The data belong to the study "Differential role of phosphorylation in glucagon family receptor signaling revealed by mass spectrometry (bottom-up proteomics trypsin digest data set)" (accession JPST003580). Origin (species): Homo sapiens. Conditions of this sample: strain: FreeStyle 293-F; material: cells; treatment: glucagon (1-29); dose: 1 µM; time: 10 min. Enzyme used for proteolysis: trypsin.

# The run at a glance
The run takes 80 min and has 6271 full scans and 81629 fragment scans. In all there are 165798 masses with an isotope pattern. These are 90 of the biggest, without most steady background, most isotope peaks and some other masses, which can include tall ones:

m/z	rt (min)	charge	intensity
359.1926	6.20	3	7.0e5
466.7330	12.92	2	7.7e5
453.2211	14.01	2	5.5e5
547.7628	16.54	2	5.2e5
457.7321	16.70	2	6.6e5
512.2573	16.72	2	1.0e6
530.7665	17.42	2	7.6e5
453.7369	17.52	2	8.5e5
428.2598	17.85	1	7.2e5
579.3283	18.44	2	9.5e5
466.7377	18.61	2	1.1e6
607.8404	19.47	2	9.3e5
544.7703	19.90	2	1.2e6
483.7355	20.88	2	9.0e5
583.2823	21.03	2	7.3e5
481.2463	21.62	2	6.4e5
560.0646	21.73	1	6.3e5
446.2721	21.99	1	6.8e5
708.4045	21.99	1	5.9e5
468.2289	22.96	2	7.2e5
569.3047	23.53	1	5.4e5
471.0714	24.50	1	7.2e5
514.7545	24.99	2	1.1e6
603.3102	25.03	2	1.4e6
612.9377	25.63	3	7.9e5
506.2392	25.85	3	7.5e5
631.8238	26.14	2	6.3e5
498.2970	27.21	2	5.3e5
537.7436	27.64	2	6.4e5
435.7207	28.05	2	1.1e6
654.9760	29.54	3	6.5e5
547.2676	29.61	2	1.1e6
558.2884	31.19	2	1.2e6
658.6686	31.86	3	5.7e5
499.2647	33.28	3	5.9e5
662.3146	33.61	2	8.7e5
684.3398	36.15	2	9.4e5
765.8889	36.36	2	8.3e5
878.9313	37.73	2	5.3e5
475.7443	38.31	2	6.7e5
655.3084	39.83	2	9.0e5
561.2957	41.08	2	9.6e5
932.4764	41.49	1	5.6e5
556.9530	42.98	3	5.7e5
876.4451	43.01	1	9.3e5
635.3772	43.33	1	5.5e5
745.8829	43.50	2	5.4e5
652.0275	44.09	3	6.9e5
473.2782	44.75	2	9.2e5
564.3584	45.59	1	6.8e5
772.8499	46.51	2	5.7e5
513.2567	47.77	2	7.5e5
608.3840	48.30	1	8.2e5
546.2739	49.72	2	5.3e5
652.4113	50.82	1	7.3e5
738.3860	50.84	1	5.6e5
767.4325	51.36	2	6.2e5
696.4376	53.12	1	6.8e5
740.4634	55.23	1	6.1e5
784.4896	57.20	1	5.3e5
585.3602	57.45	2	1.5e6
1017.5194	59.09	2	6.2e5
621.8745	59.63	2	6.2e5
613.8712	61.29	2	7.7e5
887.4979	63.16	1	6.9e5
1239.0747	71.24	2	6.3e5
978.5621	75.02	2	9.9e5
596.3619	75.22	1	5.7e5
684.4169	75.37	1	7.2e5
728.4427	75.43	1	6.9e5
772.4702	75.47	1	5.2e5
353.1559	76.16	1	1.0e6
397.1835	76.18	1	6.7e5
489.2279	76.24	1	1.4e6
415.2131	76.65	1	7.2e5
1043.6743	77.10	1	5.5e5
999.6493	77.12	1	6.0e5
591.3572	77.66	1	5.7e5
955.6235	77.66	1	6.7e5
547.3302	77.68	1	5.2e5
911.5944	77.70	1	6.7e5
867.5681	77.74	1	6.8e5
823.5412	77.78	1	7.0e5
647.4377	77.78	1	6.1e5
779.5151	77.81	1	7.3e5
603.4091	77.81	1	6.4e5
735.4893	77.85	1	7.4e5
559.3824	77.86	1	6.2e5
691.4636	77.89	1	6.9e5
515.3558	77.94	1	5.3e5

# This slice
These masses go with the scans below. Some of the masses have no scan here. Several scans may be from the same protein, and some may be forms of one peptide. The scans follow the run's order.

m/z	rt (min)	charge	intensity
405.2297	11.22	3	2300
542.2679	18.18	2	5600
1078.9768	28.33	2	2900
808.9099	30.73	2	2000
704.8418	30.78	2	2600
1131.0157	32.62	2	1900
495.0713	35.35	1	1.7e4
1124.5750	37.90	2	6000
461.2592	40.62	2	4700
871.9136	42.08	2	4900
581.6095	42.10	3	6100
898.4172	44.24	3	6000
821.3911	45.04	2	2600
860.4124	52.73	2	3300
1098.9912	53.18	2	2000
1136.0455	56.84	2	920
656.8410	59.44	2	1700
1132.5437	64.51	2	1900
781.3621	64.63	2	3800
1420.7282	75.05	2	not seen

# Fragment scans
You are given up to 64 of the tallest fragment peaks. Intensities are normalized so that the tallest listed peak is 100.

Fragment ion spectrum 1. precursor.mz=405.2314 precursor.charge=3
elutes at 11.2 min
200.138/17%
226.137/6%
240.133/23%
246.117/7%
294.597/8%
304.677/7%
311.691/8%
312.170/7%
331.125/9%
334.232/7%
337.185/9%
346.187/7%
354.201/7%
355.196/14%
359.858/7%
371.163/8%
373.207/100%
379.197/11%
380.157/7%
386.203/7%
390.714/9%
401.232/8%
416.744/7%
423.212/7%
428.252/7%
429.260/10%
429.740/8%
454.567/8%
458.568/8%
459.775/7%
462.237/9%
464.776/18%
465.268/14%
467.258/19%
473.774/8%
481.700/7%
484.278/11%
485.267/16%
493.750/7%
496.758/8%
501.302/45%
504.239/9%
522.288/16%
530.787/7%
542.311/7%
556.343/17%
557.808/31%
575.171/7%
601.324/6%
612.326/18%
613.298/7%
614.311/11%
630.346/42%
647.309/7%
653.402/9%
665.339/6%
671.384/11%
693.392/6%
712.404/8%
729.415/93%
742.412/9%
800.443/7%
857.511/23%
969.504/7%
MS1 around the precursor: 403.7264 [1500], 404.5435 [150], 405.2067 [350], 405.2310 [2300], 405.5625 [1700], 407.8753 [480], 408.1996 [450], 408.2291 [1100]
Sequence: VADAKVEKPEK [high, 99%]
Protein: Neurofilament medium polypeptide (NEFM, P07197)
Peak assignments: internal AK = 200.138; y3-H2O = 355.196; y3 = 373.207; internal ADAK = 386.203; internal AKVE = 428.252; y7 2+ = 429.260; y8 2+ = 464.776; b5-H2O = 467.258; y4-NH3 = 484.278; b5 = 485.267; y4 = 501.302; y9 2+ = 522.288; y10 2+ = 557.808; y5-H2O = 612.326; y5 = 630.346; y6 = 729.415; y7 = 857.511

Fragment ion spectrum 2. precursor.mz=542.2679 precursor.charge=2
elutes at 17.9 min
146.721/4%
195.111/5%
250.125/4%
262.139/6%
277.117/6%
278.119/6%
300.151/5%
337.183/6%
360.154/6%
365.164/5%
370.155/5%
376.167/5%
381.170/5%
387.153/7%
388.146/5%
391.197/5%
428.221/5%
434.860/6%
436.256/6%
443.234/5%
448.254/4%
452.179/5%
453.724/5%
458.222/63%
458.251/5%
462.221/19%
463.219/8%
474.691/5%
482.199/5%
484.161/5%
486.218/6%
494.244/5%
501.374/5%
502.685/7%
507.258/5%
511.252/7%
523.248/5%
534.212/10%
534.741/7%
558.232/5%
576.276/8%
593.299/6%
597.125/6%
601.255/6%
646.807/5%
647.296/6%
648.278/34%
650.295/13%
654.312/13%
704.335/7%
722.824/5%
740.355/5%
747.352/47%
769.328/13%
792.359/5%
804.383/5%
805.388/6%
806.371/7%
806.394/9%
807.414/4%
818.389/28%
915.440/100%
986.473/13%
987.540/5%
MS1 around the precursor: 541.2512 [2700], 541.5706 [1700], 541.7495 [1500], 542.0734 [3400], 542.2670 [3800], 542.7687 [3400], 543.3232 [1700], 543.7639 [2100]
Sequence: PAPAVGEAEDK [high, 99%]
Protein: Y-box-binding protein 3 (YBX3, P16989)
Peak assignments: y2 = 262.139; b4 = 337.183; b5 = 436.256; y9 2+ = 458.222; y4 = 462.221; y6 = 648.278; y7 = 747.352; b9-H2O = 804.383; y8 = 818.389; y9 = 915.440; y10 = 986.473

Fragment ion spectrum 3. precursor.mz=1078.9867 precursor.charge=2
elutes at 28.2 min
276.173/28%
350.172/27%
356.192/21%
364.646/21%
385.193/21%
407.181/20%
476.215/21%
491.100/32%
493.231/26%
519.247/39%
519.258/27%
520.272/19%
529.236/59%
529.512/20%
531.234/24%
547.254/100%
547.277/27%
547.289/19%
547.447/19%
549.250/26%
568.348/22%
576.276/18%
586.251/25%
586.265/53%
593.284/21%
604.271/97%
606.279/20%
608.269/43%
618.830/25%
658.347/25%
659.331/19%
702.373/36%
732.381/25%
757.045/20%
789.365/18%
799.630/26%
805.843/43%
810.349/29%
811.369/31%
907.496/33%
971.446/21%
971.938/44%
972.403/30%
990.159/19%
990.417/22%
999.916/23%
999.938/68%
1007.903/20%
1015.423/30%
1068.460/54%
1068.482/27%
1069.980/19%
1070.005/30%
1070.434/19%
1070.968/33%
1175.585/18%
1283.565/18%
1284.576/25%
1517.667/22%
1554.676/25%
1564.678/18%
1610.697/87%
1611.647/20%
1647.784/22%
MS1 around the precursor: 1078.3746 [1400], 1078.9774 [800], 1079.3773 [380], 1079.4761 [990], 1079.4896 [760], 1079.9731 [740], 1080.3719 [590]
Sequence: TGGPAYGPSSDVSTASETESEK [fairly high, 90%]
Protein: RNA-binding protein FXR2 (FXR2, P51116)
Peak assignments: a6 = 519.258; b6-H2O = 529.236; b6 = 547.254; a7 = 576.276; b7-H2O = 586.265; y5 = 593.284; b7 = 604.271; y16 2+ = 805.843; y19 2+ = 971.446; b11-H2O = 972.403; b11 = 990.417; y20 2+ = 999.938; y10 = 1068.460; precursor-H2O 2+ = 1069.980; b17 = 1564.678; y16 = 1610.697

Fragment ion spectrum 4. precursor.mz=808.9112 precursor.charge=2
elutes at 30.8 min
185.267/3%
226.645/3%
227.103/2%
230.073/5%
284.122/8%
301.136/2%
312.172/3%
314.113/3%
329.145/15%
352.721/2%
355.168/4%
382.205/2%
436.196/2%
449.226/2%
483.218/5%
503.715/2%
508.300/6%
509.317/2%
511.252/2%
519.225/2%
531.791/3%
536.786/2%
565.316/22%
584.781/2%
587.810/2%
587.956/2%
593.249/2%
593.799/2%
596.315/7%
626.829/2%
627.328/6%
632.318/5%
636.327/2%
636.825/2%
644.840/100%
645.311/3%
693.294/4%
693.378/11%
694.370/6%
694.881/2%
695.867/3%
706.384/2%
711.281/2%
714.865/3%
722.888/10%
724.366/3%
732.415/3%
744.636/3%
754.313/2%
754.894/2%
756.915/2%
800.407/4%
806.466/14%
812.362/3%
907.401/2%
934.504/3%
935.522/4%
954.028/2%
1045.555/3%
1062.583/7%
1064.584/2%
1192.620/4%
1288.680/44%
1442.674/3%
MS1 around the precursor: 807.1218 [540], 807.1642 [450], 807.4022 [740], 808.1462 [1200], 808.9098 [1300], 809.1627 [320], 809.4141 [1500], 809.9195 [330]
Sequence: [Carbamidomethyl]-DGVPEGAQLQGPVHR [fairly high, 85%] / something else [very low, 15%]
Protein: Y-box-binding protein 3 (YBX3, P16989)
Peak assignments: internal PE = 227.103; internal PEG = 284.122; y2 = 312.172; b3 = 329.145; internal QGPV = 382.205; internal PEGAQ = 483.218; y4 = 508.300; y10 2+ = 531.791; y5 = 565.316; y11-NH3 2+ = 587.810; y11 2+ = 596.315; y12-NH3 2+ = 636.327; y12-NH3 2+ M+1 = 636.825; y12 2+ = 644.840; y6 = 693.378; y13 2+ = 694.370; y14 2+ = 722.888; precursor-NH3 2+ = 800.407; y7 = 806.466; b9-NH3 = 907.401; y8 = 934.504; y10-NH3 = 1045.555; y10 = 1062.583; y12 = 1288.680; b14 = 1442.674

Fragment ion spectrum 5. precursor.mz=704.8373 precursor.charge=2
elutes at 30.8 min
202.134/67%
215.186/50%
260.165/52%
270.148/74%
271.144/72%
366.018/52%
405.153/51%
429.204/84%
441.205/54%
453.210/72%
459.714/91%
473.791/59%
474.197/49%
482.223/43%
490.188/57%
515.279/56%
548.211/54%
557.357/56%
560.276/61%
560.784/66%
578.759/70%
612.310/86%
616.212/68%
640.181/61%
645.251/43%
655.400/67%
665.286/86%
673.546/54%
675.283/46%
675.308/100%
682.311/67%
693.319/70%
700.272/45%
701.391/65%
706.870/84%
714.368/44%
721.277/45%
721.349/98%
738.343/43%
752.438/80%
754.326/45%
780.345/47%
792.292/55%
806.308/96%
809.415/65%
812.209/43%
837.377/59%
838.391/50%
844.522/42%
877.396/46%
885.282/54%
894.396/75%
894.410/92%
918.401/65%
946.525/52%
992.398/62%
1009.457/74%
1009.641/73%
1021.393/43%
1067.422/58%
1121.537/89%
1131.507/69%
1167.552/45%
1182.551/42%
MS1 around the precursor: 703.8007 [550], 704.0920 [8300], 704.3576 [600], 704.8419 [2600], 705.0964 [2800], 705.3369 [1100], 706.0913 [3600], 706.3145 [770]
Sequence: SSLLNGGSGPGGDYK [medium, 80%] / something else [very low, 20%]
Protein: Neurofilament medium polypeptide (NEFM, P07197), if the peptide is right
Peak assignments: a3 = 260.165; b3-H2O = 270.148; y4 = 482.223; b5 = 515.279; b7-NH3 = 612.310; y7-H2O = 675.308; y7 = 693.319; y8 = 780.345; y9 = 837.377; y10 = 894.396; y12 = 1121.537

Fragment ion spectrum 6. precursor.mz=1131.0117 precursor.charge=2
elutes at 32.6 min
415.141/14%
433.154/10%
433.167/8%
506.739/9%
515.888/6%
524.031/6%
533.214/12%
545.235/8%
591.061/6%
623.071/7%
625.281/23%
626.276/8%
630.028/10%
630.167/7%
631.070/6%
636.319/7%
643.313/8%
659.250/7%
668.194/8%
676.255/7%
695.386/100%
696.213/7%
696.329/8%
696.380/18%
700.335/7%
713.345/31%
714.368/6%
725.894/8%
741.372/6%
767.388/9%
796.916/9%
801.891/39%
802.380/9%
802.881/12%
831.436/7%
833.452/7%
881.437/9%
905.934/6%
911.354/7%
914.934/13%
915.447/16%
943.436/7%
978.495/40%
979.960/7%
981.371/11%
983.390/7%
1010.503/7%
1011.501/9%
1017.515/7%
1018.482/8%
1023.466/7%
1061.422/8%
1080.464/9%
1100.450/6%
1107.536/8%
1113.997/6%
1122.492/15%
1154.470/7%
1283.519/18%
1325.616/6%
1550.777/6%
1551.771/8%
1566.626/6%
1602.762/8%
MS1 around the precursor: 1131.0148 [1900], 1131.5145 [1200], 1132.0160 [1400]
Sequence: DTSEPEPPVDSEPGEPPPASAR [fairly high, 90%]
Protein: RNA-binding protein FXR2 (FXR2, P51116)
Peak assignments: b4-H2O = 415.141; b4 = 433.154; internal PPVDSE = 625.281; b6 = 659.250; y7 = 695.386; y14-NH3 2+ = 696.329; y16 2+ = 801.891; y9 = 881.437; y18-H2O 2+ = 905.934; y18 2+ = 914.934; y10 = 978.495; y11 = 1107.536; precursor-NH3 2+ = 1122.492; b11 = 1154.470; b12 = 1283.519; b15 = 1566.626; y16 = 1602.762

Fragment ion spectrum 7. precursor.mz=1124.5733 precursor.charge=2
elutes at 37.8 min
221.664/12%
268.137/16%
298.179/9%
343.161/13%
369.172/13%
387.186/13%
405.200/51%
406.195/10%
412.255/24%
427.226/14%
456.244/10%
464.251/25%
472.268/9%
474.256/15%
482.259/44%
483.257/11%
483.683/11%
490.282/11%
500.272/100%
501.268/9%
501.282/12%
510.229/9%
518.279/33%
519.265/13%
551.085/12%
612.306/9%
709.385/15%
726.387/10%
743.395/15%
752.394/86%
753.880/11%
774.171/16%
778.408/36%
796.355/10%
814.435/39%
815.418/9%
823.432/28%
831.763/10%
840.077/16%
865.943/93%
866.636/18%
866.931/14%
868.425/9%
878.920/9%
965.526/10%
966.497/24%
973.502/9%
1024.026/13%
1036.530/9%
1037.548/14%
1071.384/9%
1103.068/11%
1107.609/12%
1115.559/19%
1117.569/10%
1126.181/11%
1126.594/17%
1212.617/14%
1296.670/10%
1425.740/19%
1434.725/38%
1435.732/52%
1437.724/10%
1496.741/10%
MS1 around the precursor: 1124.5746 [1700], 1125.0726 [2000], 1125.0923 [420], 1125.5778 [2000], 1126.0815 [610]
Sequence: TTTTLPQAPTEAAAAAPQDPAPK [fairly high, 90%]
Protein: Y-box-binding protein 3 (YBX3, P16989)
Peak assignments: y3-NH3 = 298.179; internal EAAA = 343.161; b4-H2O = 387.186; b4 = 405.200; y4 = 412.255; b5-H2O = 500.272; b5 = 518.279; b7 = 743.395; y7 = 752.394; b8 = 814.435; y8 = 823.432; y18 2+ = 865.943; y11 = 1036.530; precursor-H2O 2+ = 1115.559; b12 = 1212.617; b15 = 1425.740; y15 = 1434.725; y15 M+1 = 1435.732; b16 = 1496.741

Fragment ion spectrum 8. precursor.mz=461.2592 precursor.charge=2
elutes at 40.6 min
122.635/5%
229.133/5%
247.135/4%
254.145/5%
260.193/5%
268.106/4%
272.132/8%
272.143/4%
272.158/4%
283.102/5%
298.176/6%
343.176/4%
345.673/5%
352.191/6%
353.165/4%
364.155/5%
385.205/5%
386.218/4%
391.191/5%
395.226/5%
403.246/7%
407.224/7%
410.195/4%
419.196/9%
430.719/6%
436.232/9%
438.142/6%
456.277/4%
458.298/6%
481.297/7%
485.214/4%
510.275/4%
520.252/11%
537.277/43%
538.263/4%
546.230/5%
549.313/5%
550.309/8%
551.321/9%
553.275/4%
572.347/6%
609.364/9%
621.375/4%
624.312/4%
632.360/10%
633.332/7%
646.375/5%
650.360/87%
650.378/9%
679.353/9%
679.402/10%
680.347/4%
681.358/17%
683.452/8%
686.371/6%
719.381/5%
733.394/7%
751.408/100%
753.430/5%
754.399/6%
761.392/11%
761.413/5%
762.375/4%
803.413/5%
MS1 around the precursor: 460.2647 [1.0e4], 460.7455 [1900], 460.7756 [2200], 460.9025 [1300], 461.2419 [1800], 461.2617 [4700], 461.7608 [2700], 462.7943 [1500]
Sequence: [Carbamidomethyl]-LTLTFNR [fairly high, 85%] / something else [very low, 15%]
Protein: ATP synthase F(1) complex subunit gamma, mitochondrial (ATP5F1C, P36542)
Peak assignments: y2-NH3 = 272.132; b2 = 272.158; y3 = 436.232; y4-NH3 = 520.252; y4 = 537.277; y5-NH3 = 633.332; y5 = 650.360; y6-H2O = 733.394; y6 = 751.408

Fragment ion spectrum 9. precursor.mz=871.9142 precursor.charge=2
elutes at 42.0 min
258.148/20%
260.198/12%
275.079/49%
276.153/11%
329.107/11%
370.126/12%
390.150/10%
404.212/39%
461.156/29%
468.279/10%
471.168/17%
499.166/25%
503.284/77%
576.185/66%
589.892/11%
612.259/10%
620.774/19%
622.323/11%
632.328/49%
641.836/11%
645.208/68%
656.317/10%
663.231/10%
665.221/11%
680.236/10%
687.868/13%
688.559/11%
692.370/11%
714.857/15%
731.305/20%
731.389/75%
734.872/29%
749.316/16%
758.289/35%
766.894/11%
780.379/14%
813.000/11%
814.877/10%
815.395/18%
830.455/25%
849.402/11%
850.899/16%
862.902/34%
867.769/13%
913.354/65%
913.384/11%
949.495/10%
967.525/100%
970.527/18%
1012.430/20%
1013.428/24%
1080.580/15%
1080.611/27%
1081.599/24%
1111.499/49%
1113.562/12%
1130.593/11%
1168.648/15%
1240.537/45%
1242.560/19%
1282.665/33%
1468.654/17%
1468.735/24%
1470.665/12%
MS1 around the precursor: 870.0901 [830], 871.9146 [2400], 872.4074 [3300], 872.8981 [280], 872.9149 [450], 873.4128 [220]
Sequence: [Carbamidomethyl]-GC[Carbamidomethyl]WDSIHVVEVQEK [fairly high, 90%]
Protein: F-actin-capping protein subunit beta (CAPZB, P47756)
Peak assignments: y2-H2O = 258.148; b2 = 275.079; y2 = 276.153; y3 = 404.212; b3 = 461.156; y4 = 503.284; b4 = 576.185; b10 2+ = 620.774; y5 = 632.328; y11 2+ = 641.836; b5-H2O = 645.208; b5 = 663.231; y6 = 731.389; y12 2+ = 734.872; b6-H2O = 758.289; y13 2+ = 814.877; y7 = 830.455; precursor-H2O 2+ = 862.902; b7 = 913.354; y8-H2O = 949.495; y8 = 967.525; b8 = 1012.430; b8 M+1 = 1013.428; y9 = 1080.611; b9 = 1111.499; b10 = 1240.537; y11 = 1282.665; y12 = 1468.735

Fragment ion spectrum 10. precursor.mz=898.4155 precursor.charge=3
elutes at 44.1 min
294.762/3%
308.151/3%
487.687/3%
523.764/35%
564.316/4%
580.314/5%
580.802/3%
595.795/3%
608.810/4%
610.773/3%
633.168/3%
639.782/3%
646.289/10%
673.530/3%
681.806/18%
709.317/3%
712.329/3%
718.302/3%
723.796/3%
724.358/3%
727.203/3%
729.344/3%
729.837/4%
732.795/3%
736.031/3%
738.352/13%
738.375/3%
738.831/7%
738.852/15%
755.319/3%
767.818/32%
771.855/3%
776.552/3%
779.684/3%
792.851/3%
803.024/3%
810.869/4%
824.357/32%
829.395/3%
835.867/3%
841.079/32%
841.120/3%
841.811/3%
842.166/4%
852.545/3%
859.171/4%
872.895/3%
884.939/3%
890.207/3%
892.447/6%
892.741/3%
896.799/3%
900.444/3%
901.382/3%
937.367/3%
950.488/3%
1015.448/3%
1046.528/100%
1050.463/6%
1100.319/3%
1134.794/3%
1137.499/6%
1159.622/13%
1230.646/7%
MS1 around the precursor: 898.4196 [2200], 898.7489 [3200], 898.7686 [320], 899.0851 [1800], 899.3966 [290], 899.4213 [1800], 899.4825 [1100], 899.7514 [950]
Sequence: unidentified

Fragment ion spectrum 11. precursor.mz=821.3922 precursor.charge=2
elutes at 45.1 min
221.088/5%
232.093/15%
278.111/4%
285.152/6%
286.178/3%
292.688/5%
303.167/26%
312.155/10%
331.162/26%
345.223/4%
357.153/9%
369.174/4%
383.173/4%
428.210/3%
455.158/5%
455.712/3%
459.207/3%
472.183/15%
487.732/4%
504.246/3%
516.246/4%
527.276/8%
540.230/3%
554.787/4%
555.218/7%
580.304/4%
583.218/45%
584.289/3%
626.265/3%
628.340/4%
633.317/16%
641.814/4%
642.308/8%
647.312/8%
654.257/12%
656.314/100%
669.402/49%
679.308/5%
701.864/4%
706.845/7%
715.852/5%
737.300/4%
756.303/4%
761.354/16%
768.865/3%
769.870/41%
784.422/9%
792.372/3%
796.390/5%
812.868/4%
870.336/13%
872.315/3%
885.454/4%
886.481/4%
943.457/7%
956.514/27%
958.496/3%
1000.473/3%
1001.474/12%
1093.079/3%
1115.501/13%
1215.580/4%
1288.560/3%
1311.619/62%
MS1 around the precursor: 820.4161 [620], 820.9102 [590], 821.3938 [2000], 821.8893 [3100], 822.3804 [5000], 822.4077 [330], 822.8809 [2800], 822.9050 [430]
Sequence: SSGVPVDGFYTEEVR [high, 99%]
Protein: Cancer-related nucleoside-triphosphatase (NTPCR, Q9BSD7)
Peak assignments: b3 = 232.093; a4 = 303.167; internal PVD = 312.155; b4 = 331.162; internal PVDG = 369.174; b5 = 428.210; internal TEEV = 459.207; internal PVDGF = 516.246; b6 = 527.276; y5 = 633.317; b7 = 642.308; y11-H2O 2+ = 647.312; y11 2+ = 656.314; internal PVDGFY = 679.308; y14-H2O 2+ = 768.865; y6 = 796.390; precursor-NH3 2+ = 812.868; y7 = 943.457; y8 = 1000.473; y9 = 1115.501; y11 = 1311.619

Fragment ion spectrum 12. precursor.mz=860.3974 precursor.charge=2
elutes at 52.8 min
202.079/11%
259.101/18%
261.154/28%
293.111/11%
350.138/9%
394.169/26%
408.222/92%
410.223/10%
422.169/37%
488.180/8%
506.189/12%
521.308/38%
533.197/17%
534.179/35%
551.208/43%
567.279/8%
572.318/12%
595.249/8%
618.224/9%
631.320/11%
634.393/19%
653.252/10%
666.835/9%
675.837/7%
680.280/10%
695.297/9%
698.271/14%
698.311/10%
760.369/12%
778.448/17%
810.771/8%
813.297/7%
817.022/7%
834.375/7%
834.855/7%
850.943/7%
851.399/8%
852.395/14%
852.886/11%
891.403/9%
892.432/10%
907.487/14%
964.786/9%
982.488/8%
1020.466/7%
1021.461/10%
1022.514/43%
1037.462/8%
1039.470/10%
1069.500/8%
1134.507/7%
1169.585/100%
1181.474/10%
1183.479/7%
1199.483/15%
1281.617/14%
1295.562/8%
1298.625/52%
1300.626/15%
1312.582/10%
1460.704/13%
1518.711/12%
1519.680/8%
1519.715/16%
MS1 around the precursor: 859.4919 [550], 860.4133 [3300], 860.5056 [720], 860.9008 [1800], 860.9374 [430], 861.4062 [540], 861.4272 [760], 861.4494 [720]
Sequence: NSGYEFDEGSIIFNK [high, 99%]
Protein: ATP synthase F(1) complex subunit gamma, mitochondrial (ATP5F1C, P36542)
Peak assignments: b2 = 202.079; b3 = 259.101; y2 = 261.154; internal YE = 293.111; a4 = 394.169; y3 = 408.222; b4 = 422.169; y4 = 521.308; b5-H2O = 533.197; b5-NH3 = 534.179; b5 = 551.208; y5 = 634.393; b6-H2O = 680.280; b6 = 698.271; y7 = 778.448; b7 = 813.297; precursor-H2O 2+ = 851.399; y8 = 907.487; y9 = 1022.514; y10 = 1169.585; b11-H2O = 1181.474; b11 = 1199.483; y11-NH3 = 1281.617; b12-NH3 = 1295.562; y11 = 1298.625; b12 = 1312.582; y13 = 1518.711; y13 M+1 = 1519.715

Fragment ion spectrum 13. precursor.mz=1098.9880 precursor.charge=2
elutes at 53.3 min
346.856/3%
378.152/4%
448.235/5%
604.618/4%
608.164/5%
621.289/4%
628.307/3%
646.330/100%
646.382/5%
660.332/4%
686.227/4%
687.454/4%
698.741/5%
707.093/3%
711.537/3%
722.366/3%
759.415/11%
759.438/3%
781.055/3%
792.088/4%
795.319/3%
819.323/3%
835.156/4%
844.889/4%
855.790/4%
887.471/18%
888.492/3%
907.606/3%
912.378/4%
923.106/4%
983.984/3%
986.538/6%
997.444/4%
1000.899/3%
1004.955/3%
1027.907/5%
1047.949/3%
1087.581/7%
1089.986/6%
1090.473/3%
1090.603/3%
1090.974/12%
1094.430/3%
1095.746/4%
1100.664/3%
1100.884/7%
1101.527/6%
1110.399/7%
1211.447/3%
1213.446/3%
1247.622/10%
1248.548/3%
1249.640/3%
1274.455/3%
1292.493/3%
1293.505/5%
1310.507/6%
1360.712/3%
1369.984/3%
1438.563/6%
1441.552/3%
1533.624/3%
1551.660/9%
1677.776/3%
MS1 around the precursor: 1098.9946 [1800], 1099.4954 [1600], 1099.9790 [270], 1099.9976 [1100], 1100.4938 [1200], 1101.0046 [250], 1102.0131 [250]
Sequence: STDESSDDLC[Carbamidomethyl]TVQIPTSWR [high, 99%]
Protein: Exportin-7 (XPO7, Q9UIA9)
Peak assignments: y3 = 448.235; y5 = 646.330; y6 = 759.415; y7 = 887.471; y8 = 986.538; y17 2+ = 1004.955; y9 = 1087.581; precursor-H2O 2+ = 1089.986; precursor-NH3 2+ = 1090.473; b10 = 1110.399; b11 = 1211.447; y10 = 1247.622; b12-H2O = 1292.493; b12-H2O M+1 = 1293.505; b12 = 1310.507; y11 = 1360.712; b13 = 1438.563; b14-H2O = 1533.624; b14 = 1551.660; y14 = 1677.776

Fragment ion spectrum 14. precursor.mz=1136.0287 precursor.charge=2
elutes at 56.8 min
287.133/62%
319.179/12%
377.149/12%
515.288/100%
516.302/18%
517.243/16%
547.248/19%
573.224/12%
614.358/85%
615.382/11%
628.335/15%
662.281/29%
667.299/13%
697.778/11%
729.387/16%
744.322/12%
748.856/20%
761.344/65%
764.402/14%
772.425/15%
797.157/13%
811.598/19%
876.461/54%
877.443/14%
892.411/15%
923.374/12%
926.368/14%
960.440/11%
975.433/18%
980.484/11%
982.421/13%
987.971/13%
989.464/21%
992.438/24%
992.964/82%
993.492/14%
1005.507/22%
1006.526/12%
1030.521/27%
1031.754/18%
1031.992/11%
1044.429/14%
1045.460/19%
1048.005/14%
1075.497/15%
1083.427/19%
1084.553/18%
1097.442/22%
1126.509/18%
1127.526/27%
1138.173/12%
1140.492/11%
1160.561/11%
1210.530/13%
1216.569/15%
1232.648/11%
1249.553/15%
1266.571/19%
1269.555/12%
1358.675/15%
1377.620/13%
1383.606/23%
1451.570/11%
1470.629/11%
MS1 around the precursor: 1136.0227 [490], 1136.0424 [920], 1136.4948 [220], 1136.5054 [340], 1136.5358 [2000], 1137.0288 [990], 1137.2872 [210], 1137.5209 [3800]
Sequence: [Carbamidomethyl]-TQPYDVYDQVEFDVPVGSR [medium, 75%] / something else [very low, 25%]
Protein: NADH dehydrogenase [ubiquinone] iron-sulfur protein 2, mitochondrial (NDUFS2, O75306), if the peptide is right
Peak assignments: b2 = 287.133; y5 = 515.288; b4 = 547.248; y6 = 614.358; b5 = 662.281; y7 = 729.387; b6-NH3 = 744.322; b6 = 761.344; y8 = 876.461; y17 2+ = 992.964; y9 = 1005.507; y18-H2O 2+ = 1048.005; precursor-NH3 2+ = 1127.526; y11 = 1232.648; b10-NH3 = 1249.553; b10 = 1266.571; b11-H2O = 1377.620

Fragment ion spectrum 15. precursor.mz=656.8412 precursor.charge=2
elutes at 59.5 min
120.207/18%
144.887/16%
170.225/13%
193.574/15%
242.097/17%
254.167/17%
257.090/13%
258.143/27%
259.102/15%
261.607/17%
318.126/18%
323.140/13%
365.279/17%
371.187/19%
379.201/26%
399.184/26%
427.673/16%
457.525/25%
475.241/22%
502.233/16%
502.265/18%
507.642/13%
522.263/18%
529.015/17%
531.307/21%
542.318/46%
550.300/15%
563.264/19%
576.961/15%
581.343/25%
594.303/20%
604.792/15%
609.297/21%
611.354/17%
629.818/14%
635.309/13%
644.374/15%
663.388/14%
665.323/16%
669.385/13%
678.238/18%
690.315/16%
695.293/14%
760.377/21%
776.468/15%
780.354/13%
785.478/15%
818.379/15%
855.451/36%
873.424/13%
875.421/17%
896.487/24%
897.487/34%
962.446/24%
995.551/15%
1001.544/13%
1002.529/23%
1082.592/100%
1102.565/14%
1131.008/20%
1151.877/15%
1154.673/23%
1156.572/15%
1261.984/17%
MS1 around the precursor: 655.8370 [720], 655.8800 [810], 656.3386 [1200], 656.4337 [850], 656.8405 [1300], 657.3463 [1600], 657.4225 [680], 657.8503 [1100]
Sequence: TESVLVNFFEK [very low, 35%] / something else [medium, 65%]
Protein: TBC1 domain family member 9B (TBC1D9B, Q66K14), if the peptide is right
Peak assignments: y2-H2O = 258.143; b3 = 318.126; b4-H2O = 399.184; b8-NH3 = 873.424; y7 = 896.487; y8 = 995.551; y9 = 1082.592

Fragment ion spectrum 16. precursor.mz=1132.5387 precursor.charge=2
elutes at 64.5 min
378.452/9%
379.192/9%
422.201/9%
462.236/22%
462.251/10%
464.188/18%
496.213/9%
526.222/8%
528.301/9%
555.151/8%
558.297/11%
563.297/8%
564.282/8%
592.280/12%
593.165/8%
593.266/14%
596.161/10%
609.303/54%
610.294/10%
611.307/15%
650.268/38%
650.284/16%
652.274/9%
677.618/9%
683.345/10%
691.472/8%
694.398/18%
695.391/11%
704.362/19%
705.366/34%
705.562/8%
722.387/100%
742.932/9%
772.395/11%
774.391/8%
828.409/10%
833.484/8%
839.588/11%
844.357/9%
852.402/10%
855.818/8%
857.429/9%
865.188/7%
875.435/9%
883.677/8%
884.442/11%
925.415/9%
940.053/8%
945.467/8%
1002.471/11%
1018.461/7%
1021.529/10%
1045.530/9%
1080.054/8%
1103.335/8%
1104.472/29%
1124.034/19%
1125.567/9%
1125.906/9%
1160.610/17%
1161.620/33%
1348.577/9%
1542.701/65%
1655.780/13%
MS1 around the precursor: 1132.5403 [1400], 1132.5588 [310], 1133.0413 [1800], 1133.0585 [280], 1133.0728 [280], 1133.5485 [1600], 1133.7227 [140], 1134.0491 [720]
Sequence: IFNSFLPVNQPEEVWC[Carbamidomethyl]ER [fairly high, 90%]
Protein: Condensin-2 complex subunit G2 (NCAPG2, Q86XI2)
Peak assignments: b4 = 462.236; y3 = 464.188; b5-NH3 = 592.280; b5 = 609.303; y4 = 650.268; b6-NH3 = 705.366; b6 = 722.387; y13 2+ = 828.409; y16 2+ = 1002.471; y8 = 1104.472; precursor-NH3 2+ = 1124.034; b10 = 1160.610; y12 = 1542.701; y13 = 1655.780

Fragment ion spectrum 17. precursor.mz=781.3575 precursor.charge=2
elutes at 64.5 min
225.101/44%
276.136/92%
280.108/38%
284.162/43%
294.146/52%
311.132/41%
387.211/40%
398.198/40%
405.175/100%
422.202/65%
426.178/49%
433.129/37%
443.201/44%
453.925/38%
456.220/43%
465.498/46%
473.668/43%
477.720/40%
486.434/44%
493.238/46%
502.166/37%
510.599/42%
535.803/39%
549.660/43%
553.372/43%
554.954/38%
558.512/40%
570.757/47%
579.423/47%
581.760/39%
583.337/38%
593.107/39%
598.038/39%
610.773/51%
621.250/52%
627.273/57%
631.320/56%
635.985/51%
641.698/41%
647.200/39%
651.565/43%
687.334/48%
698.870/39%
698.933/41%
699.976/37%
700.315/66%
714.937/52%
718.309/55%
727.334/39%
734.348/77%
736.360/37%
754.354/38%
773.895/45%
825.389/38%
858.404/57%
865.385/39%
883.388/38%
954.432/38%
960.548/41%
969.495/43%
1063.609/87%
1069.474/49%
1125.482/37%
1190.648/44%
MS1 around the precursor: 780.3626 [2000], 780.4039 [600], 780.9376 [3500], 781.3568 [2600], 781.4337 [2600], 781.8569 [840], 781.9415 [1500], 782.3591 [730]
Sequence: QWQPDVEWAQQF [high, 99%]
Protein: NADH dehydrogenase [ubiquinone] iron-sulfur protein 2, mitochondrial (NDUFS2, O75306)
Peak assignments: y2-H2O = 276.136; y2 = 294.146; y3-NH3 = 405.175; y3 = 422.202; b3-NH3 = 426.178; b3 = 443.201; y4 = 493.238; b6 = 754.354; b7-H2O = 865.385; b7 = 883.388; b8 = 1069.474

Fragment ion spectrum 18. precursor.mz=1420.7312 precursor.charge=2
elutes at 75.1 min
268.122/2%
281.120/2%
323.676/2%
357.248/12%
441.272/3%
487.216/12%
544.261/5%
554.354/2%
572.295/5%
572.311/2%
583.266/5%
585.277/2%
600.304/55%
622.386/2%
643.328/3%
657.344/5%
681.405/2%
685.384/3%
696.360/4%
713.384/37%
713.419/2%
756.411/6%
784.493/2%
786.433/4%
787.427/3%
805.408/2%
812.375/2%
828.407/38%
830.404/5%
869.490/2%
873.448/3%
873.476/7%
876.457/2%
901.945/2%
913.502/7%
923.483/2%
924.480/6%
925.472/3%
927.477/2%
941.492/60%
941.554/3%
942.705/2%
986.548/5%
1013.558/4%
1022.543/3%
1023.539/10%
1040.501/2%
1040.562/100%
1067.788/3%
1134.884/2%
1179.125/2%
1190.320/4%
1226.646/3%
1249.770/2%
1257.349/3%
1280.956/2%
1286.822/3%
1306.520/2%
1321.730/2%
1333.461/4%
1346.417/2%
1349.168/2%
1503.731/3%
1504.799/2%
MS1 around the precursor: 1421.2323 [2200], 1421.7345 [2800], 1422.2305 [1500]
Sequence: [Carbamidomethyl]-NLSDLIDLVPSLC[Carbamidomethyl]EDLLSSVDQPLK [low, 40%] / something else [low, 60%]
Protein: F-actin-capping protein subunit beta (CAPZB, P47756), if the peptide is right
Peak assignments: y3 = 357.248; internal IDLV = 441.272; b4 = 487.216; b5-NH3 = 583.266; b5 = 600.304; a6 = 685.384; b6-NH3 = 696.360; b6 = 713.384; y7 = 786.433; b7 = 828.407; y8 = 873.476; a8 = 913.502; b8-H2O = 923.483; b8 = 941.492; y9 = 986.548; b9-H2O = 1022.543; b9-NH3 = 1023.539; b9 = 1040.562; y13 = 1503.731

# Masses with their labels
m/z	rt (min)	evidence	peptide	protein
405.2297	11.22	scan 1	VADAKVEKPEK	NEFM
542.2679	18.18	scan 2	PAPAVGEAEDK	YBX3
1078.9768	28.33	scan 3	TGGPAYGPSSDVSTASETESEK	FXR2
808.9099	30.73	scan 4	[Carbamidomethyl]-DGVPEGAQLQGPVHR	YBX3
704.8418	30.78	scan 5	SSLLNGGSGPGGDYK (uncertain)	NEFM, if the peptide is right
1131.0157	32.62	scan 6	DTSEPEPPVDSEPGEPPPASAR	FXR2
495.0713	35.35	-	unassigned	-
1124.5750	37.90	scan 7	TTTTLPQAPTEAAAAAPQDPAPK	YBX3
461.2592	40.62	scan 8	[Carbamidomethyl]-LTLTFNR	ATP5F1C
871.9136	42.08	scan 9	[Carbamidomethyl]-GC[Carbamidomethyl]WDSIHVVEVQEK	CAPZB
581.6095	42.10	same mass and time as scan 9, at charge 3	[Carbamidomethyl]-GC[Carbamidomethyl]WDSIHVVEVQEK	CAPZB
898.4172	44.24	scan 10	unassigned	-
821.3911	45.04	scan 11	SSGVPVDGFYTEEVR	NTPCR
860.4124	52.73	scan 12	NSGYEFDEGSIIFNK	ATP5F1C
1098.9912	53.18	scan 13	STDESSDDLC[Carbamidomethyl]TVQIPTSWR	XPO7
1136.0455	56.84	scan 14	[Carbamidomethyl]-TQPYDVYDQVEFDVPVGSR (uncertain)	NDUFS2, if the peptide is right
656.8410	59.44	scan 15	TESVLVNFFEK (only a guess)	TBC1D9B, if the peptide is right
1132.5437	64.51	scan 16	IFNSFLPVNQPEEVWC[Carbamidomethyl]ER	NCAPG2
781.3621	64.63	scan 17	QWQPDVEWAQQF	NDUFS2
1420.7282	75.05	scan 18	[Carbamidomethyl]-NLSDLIDLVPSLC[Carbamidomethyl]EDLLSSVDQPLK (only a guess)	CAPZB, if the peptide is right

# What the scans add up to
- Scans 2, 4 and 7: 3 peptides of Y-box-binding protein 3 (YBX3, P16989). These scans cover residues 11-33, 269-283 and 301-311 of its 372 residues.
- Scans 3 and 6: 2 peptides of RNA-binding protein FXR2 (FXR2, P51116). These scans cover residues 438-459 and 523-544 of its 673 residues.
- Scans 8 and 12: 2 peptides of ATP synthase F(1) complex subunit gamma, mitochondrial (ATP5F1C, P36542). These scans cover residues 175-189 and 271-277 of its 298 residues.